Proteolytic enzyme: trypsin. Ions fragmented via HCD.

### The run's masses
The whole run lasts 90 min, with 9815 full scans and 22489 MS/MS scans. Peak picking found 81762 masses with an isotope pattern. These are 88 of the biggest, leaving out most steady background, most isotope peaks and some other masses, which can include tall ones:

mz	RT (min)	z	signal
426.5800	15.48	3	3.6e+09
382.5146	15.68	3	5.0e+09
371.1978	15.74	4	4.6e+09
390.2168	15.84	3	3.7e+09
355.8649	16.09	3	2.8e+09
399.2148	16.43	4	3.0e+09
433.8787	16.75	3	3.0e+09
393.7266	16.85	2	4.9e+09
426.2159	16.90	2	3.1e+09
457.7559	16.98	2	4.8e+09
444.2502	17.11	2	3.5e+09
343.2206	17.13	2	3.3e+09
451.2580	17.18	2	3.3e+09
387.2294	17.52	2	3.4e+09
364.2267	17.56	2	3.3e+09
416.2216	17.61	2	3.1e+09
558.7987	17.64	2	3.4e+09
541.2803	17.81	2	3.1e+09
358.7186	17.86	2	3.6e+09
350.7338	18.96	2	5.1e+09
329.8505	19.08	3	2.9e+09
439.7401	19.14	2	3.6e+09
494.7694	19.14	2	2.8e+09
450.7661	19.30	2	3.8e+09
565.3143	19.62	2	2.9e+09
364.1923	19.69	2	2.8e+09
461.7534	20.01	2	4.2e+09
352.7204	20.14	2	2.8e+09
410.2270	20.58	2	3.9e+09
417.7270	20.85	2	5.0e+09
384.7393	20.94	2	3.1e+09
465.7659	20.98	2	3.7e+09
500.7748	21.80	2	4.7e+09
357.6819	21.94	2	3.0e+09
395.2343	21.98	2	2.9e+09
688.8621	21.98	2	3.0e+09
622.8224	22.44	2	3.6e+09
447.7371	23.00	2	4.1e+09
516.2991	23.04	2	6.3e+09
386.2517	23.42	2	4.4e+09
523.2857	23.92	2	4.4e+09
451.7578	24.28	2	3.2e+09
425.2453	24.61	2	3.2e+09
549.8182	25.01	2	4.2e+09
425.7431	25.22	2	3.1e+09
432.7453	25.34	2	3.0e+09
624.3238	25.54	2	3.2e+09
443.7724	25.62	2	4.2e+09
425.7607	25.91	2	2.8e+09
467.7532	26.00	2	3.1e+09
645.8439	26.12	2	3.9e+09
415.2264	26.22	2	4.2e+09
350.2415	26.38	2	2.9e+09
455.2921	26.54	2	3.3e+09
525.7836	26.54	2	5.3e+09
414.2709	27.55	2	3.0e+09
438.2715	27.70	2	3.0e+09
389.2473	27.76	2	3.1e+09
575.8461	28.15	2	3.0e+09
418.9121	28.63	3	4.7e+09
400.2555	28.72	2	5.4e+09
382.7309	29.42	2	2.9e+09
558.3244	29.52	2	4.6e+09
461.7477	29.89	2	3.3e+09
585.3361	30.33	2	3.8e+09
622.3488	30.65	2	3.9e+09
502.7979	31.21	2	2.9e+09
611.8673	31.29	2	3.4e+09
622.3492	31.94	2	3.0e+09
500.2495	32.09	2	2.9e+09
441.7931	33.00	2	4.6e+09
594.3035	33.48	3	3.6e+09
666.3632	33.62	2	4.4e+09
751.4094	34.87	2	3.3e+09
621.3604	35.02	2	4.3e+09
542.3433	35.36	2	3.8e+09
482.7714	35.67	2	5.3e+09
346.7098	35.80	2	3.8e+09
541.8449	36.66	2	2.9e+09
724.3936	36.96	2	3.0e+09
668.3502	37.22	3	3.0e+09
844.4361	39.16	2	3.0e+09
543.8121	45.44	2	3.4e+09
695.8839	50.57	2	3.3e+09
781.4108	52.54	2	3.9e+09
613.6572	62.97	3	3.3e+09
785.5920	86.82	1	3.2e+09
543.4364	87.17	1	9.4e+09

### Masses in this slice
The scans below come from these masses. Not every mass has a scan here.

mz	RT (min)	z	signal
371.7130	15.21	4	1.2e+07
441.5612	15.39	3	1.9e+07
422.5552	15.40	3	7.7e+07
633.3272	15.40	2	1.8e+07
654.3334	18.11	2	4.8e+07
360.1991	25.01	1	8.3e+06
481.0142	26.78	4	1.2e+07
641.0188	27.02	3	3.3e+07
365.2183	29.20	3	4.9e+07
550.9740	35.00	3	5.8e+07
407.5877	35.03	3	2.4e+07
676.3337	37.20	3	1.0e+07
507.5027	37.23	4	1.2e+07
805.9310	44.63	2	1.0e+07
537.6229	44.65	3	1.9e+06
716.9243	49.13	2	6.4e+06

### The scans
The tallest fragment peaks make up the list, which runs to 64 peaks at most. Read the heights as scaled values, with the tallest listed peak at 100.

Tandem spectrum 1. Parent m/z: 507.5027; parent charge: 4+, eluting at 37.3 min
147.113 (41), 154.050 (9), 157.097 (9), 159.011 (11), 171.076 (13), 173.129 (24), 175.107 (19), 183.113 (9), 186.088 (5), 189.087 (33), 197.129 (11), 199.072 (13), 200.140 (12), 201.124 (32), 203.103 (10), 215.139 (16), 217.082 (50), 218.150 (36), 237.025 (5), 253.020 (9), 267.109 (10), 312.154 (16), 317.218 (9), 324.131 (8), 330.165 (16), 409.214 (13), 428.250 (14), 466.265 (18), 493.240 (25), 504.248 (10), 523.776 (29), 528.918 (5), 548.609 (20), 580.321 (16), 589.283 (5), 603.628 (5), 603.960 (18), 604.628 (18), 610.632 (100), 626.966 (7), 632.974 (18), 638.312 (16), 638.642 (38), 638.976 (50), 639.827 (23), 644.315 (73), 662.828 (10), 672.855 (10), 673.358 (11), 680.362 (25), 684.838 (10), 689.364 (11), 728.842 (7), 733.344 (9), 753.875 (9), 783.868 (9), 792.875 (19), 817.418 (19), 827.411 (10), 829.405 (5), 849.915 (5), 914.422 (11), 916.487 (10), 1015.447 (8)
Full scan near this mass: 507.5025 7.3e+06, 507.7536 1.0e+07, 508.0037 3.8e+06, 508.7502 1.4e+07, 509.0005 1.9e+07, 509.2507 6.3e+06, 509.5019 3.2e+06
Proposed peptide: ISELSEGQIDTLRDEVAK with an aluminium ion in place of three protons (+23.958 Da) (unlocalised), probability 90%
Peak annotations: 147.113 is y1+; 218.150 is y2+; 317.218 is y3+; 466.265 is y8++; 523.776 is y9++; 580.321 is y10++; 672.855 is y12++; 792.875 is y14++; 528.918 is y14+++; 638.642 is y17+++; 201.124 is b2+; 330.165 is b3+; 200.140 is y2-H2O+; 428.250 is y4-H2O+; 783.868 is y14-H2O++; 183.113 is b2-H2O+; 312.154 is b3-H2O+; 173.129 is a2+; 638.976 is y17+++ isotope; 673.358 is y12++ isotope

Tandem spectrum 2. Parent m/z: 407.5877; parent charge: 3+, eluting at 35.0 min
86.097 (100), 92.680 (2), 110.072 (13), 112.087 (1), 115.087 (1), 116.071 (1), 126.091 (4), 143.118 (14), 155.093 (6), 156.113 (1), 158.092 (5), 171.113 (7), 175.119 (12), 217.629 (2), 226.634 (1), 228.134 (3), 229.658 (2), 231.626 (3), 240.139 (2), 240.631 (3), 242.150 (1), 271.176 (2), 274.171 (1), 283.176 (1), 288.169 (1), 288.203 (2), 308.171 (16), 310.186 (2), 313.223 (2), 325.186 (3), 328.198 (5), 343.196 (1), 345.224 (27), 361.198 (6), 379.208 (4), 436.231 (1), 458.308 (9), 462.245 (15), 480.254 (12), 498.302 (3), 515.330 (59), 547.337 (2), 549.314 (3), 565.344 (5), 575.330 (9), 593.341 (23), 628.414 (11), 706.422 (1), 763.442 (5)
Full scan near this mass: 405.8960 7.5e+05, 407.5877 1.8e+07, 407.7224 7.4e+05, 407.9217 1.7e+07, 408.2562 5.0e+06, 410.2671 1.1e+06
Proposed peptide: HK(+42.01)ATLLGLGLR, probability 90%
Peak annotations: 175.119 is y1+; 288.203 is y2+; 345.224 is y3+; 458.308 is y4+; 229.658 is y4++; 515.330 is y5+; 628.414 is y6+; 308.171 is b2+; 379.208 is b3+; 480.254 is b4+; 240.631 is b4++; 593.341 is b5+; 706.422 is b6+; 763.442 is b7+; 158.092 is y1-NH3+; 271.176 is y2-NH3+; 328.198 is y3-NH3+; 498.302 is y5-NH3+; 361.198 is b3-H2O+; 462.245 is b4-H2O+; 231.626 is b4-H2O++; 575.330 is b5-H2O+; 288.169 is b5-H2O++; 565.344 is a5+; 171.113 is int LG; 228.134 is int GLG; 242.150 is int K(+42.01)A; 325.186 is int K(+42.01)AT-H2O; 343.196 is int K(+42.01)AT; 86.097 is imm(L/I); 110.072 is imm(H); 112.087 is imm(R-NH3); 126.091 is imm(K(ac)-NH3); 143.118 is imm(K(ac))

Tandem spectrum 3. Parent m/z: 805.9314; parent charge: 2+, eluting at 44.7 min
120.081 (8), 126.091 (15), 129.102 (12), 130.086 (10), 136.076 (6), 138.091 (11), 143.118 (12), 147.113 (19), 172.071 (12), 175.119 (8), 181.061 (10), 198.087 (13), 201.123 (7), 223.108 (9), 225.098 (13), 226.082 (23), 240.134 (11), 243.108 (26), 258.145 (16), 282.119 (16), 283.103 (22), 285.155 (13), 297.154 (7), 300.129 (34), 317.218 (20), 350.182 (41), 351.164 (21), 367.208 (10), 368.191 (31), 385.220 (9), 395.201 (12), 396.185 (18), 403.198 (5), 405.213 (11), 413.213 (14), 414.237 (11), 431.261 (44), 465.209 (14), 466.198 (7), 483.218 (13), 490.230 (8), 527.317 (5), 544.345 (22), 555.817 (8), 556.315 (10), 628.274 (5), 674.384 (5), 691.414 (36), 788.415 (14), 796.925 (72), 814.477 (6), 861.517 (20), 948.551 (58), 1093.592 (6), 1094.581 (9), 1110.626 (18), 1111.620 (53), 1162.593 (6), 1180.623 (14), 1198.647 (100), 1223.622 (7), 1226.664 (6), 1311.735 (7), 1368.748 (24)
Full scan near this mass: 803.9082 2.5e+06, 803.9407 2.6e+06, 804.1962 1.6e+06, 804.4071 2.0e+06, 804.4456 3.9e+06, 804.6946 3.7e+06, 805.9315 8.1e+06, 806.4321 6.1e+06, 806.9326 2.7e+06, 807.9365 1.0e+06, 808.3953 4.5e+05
Proposed peptide: QNGISYSK(+42.01)FINGLK, probability 90%
Peak annotations: 147.113 is y1+; 317.218 is y3+; 431.261 is y4+; 544.345 is y5+; 691.414 is y6+; 861.517 is y7+; 948.551 is y8+; 1111.620 is y9+; 556.315 is y9++; 1198.647 is y10+; 1311.735 is y11+; 1368.748 is y12+; 243.108 is b2+; 300.129 is b3+; 413.213 is b4+; 129.102 is y1-H2O+; 130.086 is y1-NH3+; 414.237 is y4-NH3+; 527.317 is y5-NH3+; 674.384 is y6-NH3+; 1093.592 is y9-H2O+; 1094.581 is y9-NH3+; 225.098 is b2-H2O+; 226.082 is b2-NH3+; 282.119 is b3-H2O+; 283.103 is b3-NH3+; 395.201 is b4-H2O+; 396.185 is b4-NH3+; 483.218 is b5-NH3+; 1162.593 is b10-H2O+; 385.220 is a4+; 796.925 is prec-H2O++; 172.071 is int NG; 201.123 is int IS; 240.134 is int SK(+42.01)-H2O; 258.145 is int SK(+42.01); 285.155 is int NGI; 405.213 is int SK(+42.01)F; 120.081 is imm(F); 126.091 is imm(K(ac)-NH3); 136.076 is imm(Y); 143.118 is imm(K(ac))

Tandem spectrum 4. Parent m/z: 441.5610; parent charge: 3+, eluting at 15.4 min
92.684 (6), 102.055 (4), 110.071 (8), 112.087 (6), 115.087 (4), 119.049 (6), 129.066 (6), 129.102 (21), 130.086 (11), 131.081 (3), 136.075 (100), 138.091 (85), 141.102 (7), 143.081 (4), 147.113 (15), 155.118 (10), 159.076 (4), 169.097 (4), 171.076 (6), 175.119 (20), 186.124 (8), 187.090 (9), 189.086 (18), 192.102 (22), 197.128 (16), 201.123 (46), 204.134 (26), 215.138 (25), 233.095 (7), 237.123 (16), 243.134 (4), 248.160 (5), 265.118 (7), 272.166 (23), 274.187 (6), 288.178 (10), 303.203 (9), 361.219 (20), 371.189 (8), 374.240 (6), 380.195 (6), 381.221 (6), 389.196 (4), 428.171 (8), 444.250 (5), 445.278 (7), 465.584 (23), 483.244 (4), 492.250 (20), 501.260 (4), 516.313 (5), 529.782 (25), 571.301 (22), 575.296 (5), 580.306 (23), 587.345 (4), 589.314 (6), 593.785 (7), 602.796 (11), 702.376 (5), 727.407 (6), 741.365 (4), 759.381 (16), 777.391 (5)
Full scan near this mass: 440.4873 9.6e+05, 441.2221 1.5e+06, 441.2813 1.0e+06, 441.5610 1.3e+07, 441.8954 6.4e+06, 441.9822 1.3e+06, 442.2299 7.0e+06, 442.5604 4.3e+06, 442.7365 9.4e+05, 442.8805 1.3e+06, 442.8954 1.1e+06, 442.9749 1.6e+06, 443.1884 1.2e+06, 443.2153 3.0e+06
Proposed peptide: YTGNK(+57.02)DAAAAVGK, probability 85%
Peak annotations: 147.113 is y1+; 204.134 is y2+; 303.203 is y3+; 374.240 is y4+; 445.278 is y5+; 516.313 is y6+; 587.345 is y7+; 702.376 is y8+; 444.250 is y9++; 529.782 is y11++; 580.306 is y12++; 265.118 is b2+; 129.102 is y1-H2O+; 130.086 is y1-NH3+; 186.124 is y2-H2O+; 571.301 is y12-H2O++; 237.123 is a2+; 136.075 is imm(Y)

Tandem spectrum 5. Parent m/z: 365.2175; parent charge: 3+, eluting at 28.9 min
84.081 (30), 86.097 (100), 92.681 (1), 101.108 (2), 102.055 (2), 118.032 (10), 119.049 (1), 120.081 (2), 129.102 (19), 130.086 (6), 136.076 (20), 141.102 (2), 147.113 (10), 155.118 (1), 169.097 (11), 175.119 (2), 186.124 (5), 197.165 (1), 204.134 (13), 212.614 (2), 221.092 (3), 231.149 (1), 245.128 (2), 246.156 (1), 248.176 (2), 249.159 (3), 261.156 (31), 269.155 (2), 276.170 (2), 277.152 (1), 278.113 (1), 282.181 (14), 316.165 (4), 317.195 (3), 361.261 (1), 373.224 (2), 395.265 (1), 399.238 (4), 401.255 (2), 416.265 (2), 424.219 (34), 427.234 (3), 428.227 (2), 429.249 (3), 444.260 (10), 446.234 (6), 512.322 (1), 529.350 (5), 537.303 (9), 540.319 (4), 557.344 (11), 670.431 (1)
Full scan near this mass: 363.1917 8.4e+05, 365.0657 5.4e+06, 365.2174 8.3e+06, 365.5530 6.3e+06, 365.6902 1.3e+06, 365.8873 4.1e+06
Proposed peptide: KFPAIIYGGK, probability 99%
Peak annotations: 147.113 is y1+; 204.134 is y2+; 261.156 is y3+; 424.219 is y4+; 212.614 is y4++; 537.303 is y5+; 269.155 is y5++; 276.170 is b2+; 373.224 is b3+; 444.260 is b4+; 557.344 is b5+; 670.431 is b6+; 129.102 is y1-H2O+; 130.086 is y1-NH3+; 186.124 is y2-H2O+; 427.234 is b4-NH3+; 540.319 is b5-NH3+; 101.108 is a1+; 248.176 is a2+; 416.265 is a4+; 529.350 is a5+; 141.102 is int PA-CO; 169.097 is int PA; 221.092 is int YG; 245.128 is int FP; 249.159 is int IY-CO; 277.152 is int IY; 278.113 is int YGG; 282.181 is int PAI; 316.165 is int FPA; 395.265 is int PAII; 429.249 is int FPAI; 84.081 is imm(K-NH3); 86.097 is imm(L/I); 120.081 is imm(F); 136.076 is imm(Y)

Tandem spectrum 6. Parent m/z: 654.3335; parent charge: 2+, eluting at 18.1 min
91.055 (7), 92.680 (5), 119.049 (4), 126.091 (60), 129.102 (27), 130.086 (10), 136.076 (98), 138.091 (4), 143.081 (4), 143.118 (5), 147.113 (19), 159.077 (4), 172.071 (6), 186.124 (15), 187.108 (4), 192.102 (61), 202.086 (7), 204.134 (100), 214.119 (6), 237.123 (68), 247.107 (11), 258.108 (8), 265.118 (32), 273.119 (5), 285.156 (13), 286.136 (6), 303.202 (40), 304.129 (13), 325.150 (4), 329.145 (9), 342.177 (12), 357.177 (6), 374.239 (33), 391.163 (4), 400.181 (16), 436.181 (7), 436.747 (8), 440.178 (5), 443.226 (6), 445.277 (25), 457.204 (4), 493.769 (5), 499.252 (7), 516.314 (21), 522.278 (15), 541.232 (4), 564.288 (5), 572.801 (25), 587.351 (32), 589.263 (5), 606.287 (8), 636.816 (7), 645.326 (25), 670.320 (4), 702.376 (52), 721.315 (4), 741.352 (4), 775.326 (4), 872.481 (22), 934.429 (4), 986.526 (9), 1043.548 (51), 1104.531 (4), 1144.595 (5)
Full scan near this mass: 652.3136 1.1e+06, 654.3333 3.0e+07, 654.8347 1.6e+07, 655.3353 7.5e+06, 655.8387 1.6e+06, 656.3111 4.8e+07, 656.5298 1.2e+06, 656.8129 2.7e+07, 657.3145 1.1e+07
Compared with scan 4, the neutral mass is about 15.01 Da lighter. Shared peaks include that scan's y1+, y2+, y3+, y4+, y5+, y6+, y7+ and y8+. Moved by the same mass, divided by the ion's charge: that scan's y9++ to 436.747, y11++ to 522.278, y12++ to 572.801.
Proposed peptide: YTGNK(+42.01)DAAAAVGK, probability 90%
Peak annotations: 147.113 is y1+; 204.134 is y2+; 303.202 is y3+; 374.239 is y4+; 445.277 is y5+; 516.314 is y6+; 587.351 is y7+; 702.376 is y8+; 872.481 is y9+; 436.747 is y9++; 986.526 is y10+; 493.769 is y10++; 1043.548 is y11+; 522.278 is y11++; 1144.595 is y12+; 572.801 is y12++; 265.118 is b2+; 436.181 is b4+; 606.287 is b5+; 721.315 is b6+; 934.429 is b9+; 1104.531 is b11+; 129.102 is y1-H2O+; 130.086 is y1-NH3+; 186.124 is y2-H2O+; 187.108 is y2-NH3+; 564.288 is y12-NH3++; 247.107 is b2-H2O+; 304.129 is b3-H2O+; 589.263 is b5-NH3+; 775.326 is b7-NH3+; 237.123 is a2+; 645.326 is prec-H2O++; 143.081 is int AA; 159.077 is int TG; 172.071 is int GN; 214.119 is int AAA; 258.108 is int DAA; 273.119 is int TGN; 285.156 is int NK(+42.01); 329.145 is int DAAA; 342.177 is int GNK(+42.01); 357.177 is int K(+42.01)DA; 400.181 is int NK(+42.01)D; 443.226 is int TGNK(+42.01); 457.204 is int GNK(+42.01)D; 126.091 is imm(K(ac)-NH3); 136.076 is imm(Y); 143.118 is imm(K(ac))

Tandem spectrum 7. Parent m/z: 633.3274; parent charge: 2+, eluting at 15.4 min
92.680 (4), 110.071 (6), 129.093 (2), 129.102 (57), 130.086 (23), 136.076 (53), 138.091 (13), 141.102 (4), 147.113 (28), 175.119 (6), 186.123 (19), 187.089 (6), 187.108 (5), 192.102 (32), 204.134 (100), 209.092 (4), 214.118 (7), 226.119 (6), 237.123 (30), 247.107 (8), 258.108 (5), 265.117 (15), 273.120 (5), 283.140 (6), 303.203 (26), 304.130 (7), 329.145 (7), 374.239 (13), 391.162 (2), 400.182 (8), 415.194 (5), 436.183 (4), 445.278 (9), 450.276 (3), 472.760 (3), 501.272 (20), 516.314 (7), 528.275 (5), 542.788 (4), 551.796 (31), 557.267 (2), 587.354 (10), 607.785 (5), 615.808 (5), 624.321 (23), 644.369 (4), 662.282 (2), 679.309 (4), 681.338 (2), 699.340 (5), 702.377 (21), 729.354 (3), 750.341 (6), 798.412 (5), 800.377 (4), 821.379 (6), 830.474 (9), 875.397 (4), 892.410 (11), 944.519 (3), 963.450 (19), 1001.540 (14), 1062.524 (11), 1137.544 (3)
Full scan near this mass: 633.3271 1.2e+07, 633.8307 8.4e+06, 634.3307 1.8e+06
Relative to scan 4, the neutral mass is about 57.02 Da lighter. The peaks in common include scan 4's y1+, y2+, y3+, y4+, y5+, y6+, y7+ and y8+. Shifted by that mass, divided by the ion's charge: scan 4's y11++ to 501.272, y12++ to 551.796.
Proposed peptide: YTGNKDAAAAVGK, probability 99%
Peak annotations: 147.113 is y1+; 204.134 is y2+; 303.203 is y3+; 374.239 is y4+; 445.278 is y5+; 516.314 is y6+; 587.354 is y7+; 702.377 is y8+; 830.474 is y9+; 944.519 is y10+; 472.760 is y10++; 1001.540 is y11+; 501.272 is y11++; 551.796 is y12++; 265.117 is b2+; 436.183 is b4+; 679.309 is b6+; 750.341 is b7+; 821.379 is b8+; 892.410 is b9+; 963.450 is b10+; 1062.524 is b11+; 129.102 is y1-H2O+; 130.086 is y1-NH3+; 186.123 is y2-H2O+; 187.108 is y2-NH3+; 542.788 is y12-H2O++; 247.107 is b2-H2O+; 304.130 is b3-H2O+; 662.282 is b6-NH3+; 875.397 is b9-NH3+; 237.123 is a2+; 624.321 is prec-H2O++; 214.118 is int AAA; 258.108 is int DAA; 273.120 is int TGN; 329.145 is int DAAA; 415.194 is int GNKD; 136.076 is imm(Y)

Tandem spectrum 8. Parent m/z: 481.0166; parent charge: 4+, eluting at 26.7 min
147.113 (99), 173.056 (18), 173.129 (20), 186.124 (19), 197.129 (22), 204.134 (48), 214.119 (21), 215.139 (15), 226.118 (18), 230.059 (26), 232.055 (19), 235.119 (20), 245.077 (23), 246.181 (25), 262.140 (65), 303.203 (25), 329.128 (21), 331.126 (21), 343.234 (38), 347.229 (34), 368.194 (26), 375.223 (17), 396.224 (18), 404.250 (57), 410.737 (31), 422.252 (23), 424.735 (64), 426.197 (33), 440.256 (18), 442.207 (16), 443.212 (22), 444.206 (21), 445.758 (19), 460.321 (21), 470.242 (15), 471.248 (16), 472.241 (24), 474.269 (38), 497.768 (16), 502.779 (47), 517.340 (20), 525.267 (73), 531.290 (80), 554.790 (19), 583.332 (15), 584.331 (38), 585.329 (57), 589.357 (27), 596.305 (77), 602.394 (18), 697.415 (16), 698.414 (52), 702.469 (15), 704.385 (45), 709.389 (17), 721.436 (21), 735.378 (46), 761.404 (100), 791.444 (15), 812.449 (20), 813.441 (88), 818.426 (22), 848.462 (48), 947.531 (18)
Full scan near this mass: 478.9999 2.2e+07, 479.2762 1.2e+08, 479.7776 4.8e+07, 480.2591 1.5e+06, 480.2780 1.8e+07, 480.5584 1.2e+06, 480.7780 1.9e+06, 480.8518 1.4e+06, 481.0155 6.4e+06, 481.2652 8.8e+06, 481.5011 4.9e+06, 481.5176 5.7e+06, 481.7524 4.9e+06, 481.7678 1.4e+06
Proposed peptide: (+57.02)-VKHPSEIVNVGDEITVK, probability 35%; alternatively VKH(+57.02)PSEIVNVGDEITVK, probability 20%; alternatively VK(+57.02)HPSEIVNVGDEITVK, probability 15%
Same sequence; the site is what is uncertain.
Peak annotations for the leading candidate: 147.113 is y1+; 246.181 is y2+; 347.229 is y3+; 589.357 is y5+; 704.385 is y6+; 761.404 is y7+; 422.252 is b3+; 735.378 is b6+; 368.194 is b6++; 848.462 is b7+; 424.735 is b7++; 947.531 is b8+; 474.269 is b8++; 531.290 is b9++; 585.329 is y11-NH3++

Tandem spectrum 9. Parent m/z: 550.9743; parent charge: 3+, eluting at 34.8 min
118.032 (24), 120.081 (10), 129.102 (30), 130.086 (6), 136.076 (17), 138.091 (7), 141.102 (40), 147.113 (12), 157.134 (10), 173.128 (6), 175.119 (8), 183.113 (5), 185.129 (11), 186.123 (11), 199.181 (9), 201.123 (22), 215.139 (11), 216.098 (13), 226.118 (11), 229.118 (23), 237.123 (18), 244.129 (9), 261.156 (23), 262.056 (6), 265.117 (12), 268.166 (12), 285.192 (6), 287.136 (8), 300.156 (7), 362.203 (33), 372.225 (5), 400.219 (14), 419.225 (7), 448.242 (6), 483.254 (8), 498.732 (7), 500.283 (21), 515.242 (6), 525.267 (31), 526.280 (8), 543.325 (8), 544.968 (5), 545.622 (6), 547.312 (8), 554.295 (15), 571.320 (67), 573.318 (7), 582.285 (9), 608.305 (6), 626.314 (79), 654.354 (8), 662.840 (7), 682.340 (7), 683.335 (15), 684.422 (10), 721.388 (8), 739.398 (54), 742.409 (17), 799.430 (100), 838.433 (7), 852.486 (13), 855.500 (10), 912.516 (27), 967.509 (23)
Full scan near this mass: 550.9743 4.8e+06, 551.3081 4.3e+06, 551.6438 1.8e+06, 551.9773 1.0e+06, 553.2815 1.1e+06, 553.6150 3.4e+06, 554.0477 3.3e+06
Proposed peptide: (+57.02)-KVSQALDILTYTNK, probability 80%; alternatively K(+57.02)VSQALDILTYTNK, probability 5%
Same sequence; the site is what is uncertain.
Peak annotations for the leading candidate: 147.113 is y1+; 261.156 is y2+; 362.203 is y3+; 525.267 is y4+; 626.314 is y5+; 739.398 is y6+; 852.486 is y7+; 967.509 is y8+; 186.123 is b1+; 285.192 is b2+; 372.225 is b3+; 500.283 is b4+; 571.320 is b5+; 799.430 is b7+; 400.219 is b7++; 912.516 is b8+; 129.102 is y1-H2O+; 130.086 is y1-NH3+; 244.129 is y2-NH3+; 608.305 is y5-H2O+; 721.388 is y6-H2O+; 268.166 is b2-NH3+; 483.254 is b4-NH3+; 554.295 is b5-NH3+; 543.325 is a5+; 544.968 is prec-H2O+++; 157.134 is int AL-CO; 185.129 is int AL; 201.123 is int LD-CO; 215.139 is int LT; 216.098 is int SQ; 229.118 is int LD; 237.123 is int TY-CO; 265.117 is int TY; 287.136 is int SQA; 300.156 is int ALD; 136.076 is imm(Y)

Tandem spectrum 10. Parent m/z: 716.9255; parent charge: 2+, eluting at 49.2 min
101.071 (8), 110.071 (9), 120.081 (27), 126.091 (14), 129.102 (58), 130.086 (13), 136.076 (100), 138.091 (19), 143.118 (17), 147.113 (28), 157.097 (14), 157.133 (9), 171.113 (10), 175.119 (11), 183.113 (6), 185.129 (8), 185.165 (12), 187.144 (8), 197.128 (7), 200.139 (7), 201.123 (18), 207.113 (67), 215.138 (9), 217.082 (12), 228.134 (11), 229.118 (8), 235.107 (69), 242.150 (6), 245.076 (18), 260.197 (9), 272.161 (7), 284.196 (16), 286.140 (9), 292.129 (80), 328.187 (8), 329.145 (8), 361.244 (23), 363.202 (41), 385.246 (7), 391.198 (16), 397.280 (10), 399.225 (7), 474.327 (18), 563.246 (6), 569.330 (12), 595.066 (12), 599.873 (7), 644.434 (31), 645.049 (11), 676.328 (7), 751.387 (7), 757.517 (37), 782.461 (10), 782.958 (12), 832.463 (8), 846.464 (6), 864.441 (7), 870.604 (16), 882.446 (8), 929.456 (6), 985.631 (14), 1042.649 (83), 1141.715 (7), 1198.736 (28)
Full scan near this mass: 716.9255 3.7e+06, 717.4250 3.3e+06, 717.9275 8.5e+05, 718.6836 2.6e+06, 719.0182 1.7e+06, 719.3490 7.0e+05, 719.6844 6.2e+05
Proposed peptide: YAGVGDIIK(+42.01)ITIK, probability 90%
Peak annotations: 147.113 is y1+; 260.197 is y2+; 361.244 is y3+; 474.327 is y4+; 644.434 is y5+; 757.517 is y6+; 870.604 is y7+; 985.631 is y8+; 1042.649 is y9+; 1141.715 is y10+; 1198.736 is y11+; 599.873 is y11++; 235.107 is b2+; 292.129 is b3+; 391.198 is b4+; 563.246 is b6+; 676.328 is b7+; 129.102 is y1-H2O+; 130.086 is y1-NH3+; 207.113 is a2+; 363.202 is a4+; 157.097 is int GV; 187.144 is int IT-CO; 197.128 is int IT-H2O; 201.123 is int DI-CO; 215.138 is int IT; 228.134 is int AGV; 229.118 is int DI; 284.196 is int IK(+42.01); 286.140 is int GDI; 329.145 is int GVGD; 385.246 is int K(+42.01)IT; 397.280 is int IIK(+42.01); 399.225 is int GDII; 126.091 is imm(K(ac)-NH3); 136.076 is imm(Y); 143.118 is imm(K(ac))

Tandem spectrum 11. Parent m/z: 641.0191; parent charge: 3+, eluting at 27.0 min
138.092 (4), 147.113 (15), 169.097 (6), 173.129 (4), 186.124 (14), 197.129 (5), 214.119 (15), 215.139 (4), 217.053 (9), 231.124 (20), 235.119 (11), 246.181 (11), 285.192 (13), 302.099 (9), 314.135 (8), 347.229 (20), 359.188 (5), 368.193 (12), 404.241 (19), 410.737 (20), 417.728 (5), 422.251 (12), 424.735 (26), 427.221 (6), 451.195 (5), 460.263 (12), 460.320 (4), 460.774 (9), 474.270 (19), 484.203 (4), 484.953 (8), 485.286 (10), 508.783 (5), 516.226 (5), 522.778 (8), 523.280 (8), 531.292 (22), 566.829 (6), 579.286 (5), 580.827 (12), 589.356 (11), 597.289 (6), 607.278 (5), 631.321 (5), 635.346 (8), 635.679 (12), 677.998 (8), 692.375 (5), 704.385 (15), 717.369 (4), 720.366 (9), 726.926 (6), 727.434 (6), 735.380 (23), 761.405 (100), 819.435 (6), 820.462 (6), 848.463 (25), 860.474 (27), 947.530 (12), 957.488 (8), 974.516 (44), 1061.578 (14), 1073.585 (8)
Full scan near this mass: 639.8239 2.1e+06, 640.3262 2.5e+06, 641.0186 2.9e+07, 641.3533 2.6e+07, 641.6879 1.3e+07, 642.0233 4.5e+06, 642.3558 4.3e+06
Proposed peptide: (+57.02)-VKHPSEIVNVGDEITVK, probability 50%; alternatively VK(+57.02)HPSEIVNVGDEITVK, probability 15%; alternatively VKH(+57.02)PSEIVNVGDEITVK, probability 5%
Same sequence; the site is what is uncertain.
Peak annotations for the leading candidate: 147.113 is y1+; 246.181 is y2+; 347.229 is y3+; 589.356 is y5+; 704.385 is y6+; 761.405 is y7+; 860.474 is y8+; 974.516 is y9+; 1073.585 is y10+; 285.192 is b2+; 422.251 is b3+; 735.380 is b6+; 368.193 is b6++; 848.463 is b7+; 424.735 is b7++; 947.530 is b8+; 474.270 is b8++; 1061.578 is b9+; 531.292 is b9++; 580.827 is b10++; 957.488 is y9-NH3+; 404.241 is b3-H2O+; 717.369 is b6-H2O+; 359.188 is b6-H2O++; 522.778 is b9-NH3++; 635.346 is prec-NH3+++; 186.124 is int VN-CO; 197.129 is int IT-H2O; 214.119 is int VN; 215.139 is int IT; 235.119 is int HP; 302.099 is int GDE; 314.135 is int PSE; 427.221 is int PSEI; 451.195 is int HPSE; 523.280 is b9-NH3++ isotope; 635.679 is prec-NH3+++ isotope

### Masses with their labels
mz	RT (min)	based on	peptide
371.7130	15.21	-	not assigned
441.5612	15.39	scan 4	YTGNK(+57.02)DAAAAVGK
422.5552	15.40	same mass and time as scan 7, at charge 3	YTGNKDAAAAVGK
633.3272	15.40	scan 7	YTGNKDAAAAVGK
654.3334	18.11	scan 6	YTGNK(+42.01)DAAAAVGK
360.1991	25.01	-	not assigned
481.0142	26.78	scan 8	(+57.02)-VKHPSEIVNVGDEITVK (only a guess)
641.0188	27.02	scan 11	(+57.02)-VKHPSEIVNVGDEITVK (only a guess)
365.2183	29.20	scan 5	KFPAIIYGGK
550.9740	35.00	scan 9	(+57.02)-KVSQALDILTYTNK (site uncertain)
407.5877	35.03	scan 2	HK(+42.01)ATLLGLGLR
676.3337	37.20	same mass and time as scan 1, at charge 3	ISELSEGQIDTLRDEVAK with an aluminium ion in place of three protons (+23.958 Da) (unlocalised)
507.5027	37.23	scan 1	ISELSEGQIDTLRDEVAK with an aluminium ion in place of three protons (+23.958 Da) (unlocalised)
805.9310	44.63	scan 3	QNGISYSK(+42.01)FINGLK
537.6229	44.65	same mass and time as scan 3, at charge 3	QNGISYSK(+42.01)FINGLK
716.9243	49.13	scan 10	YAGVGDIIK(+42.01)ITIK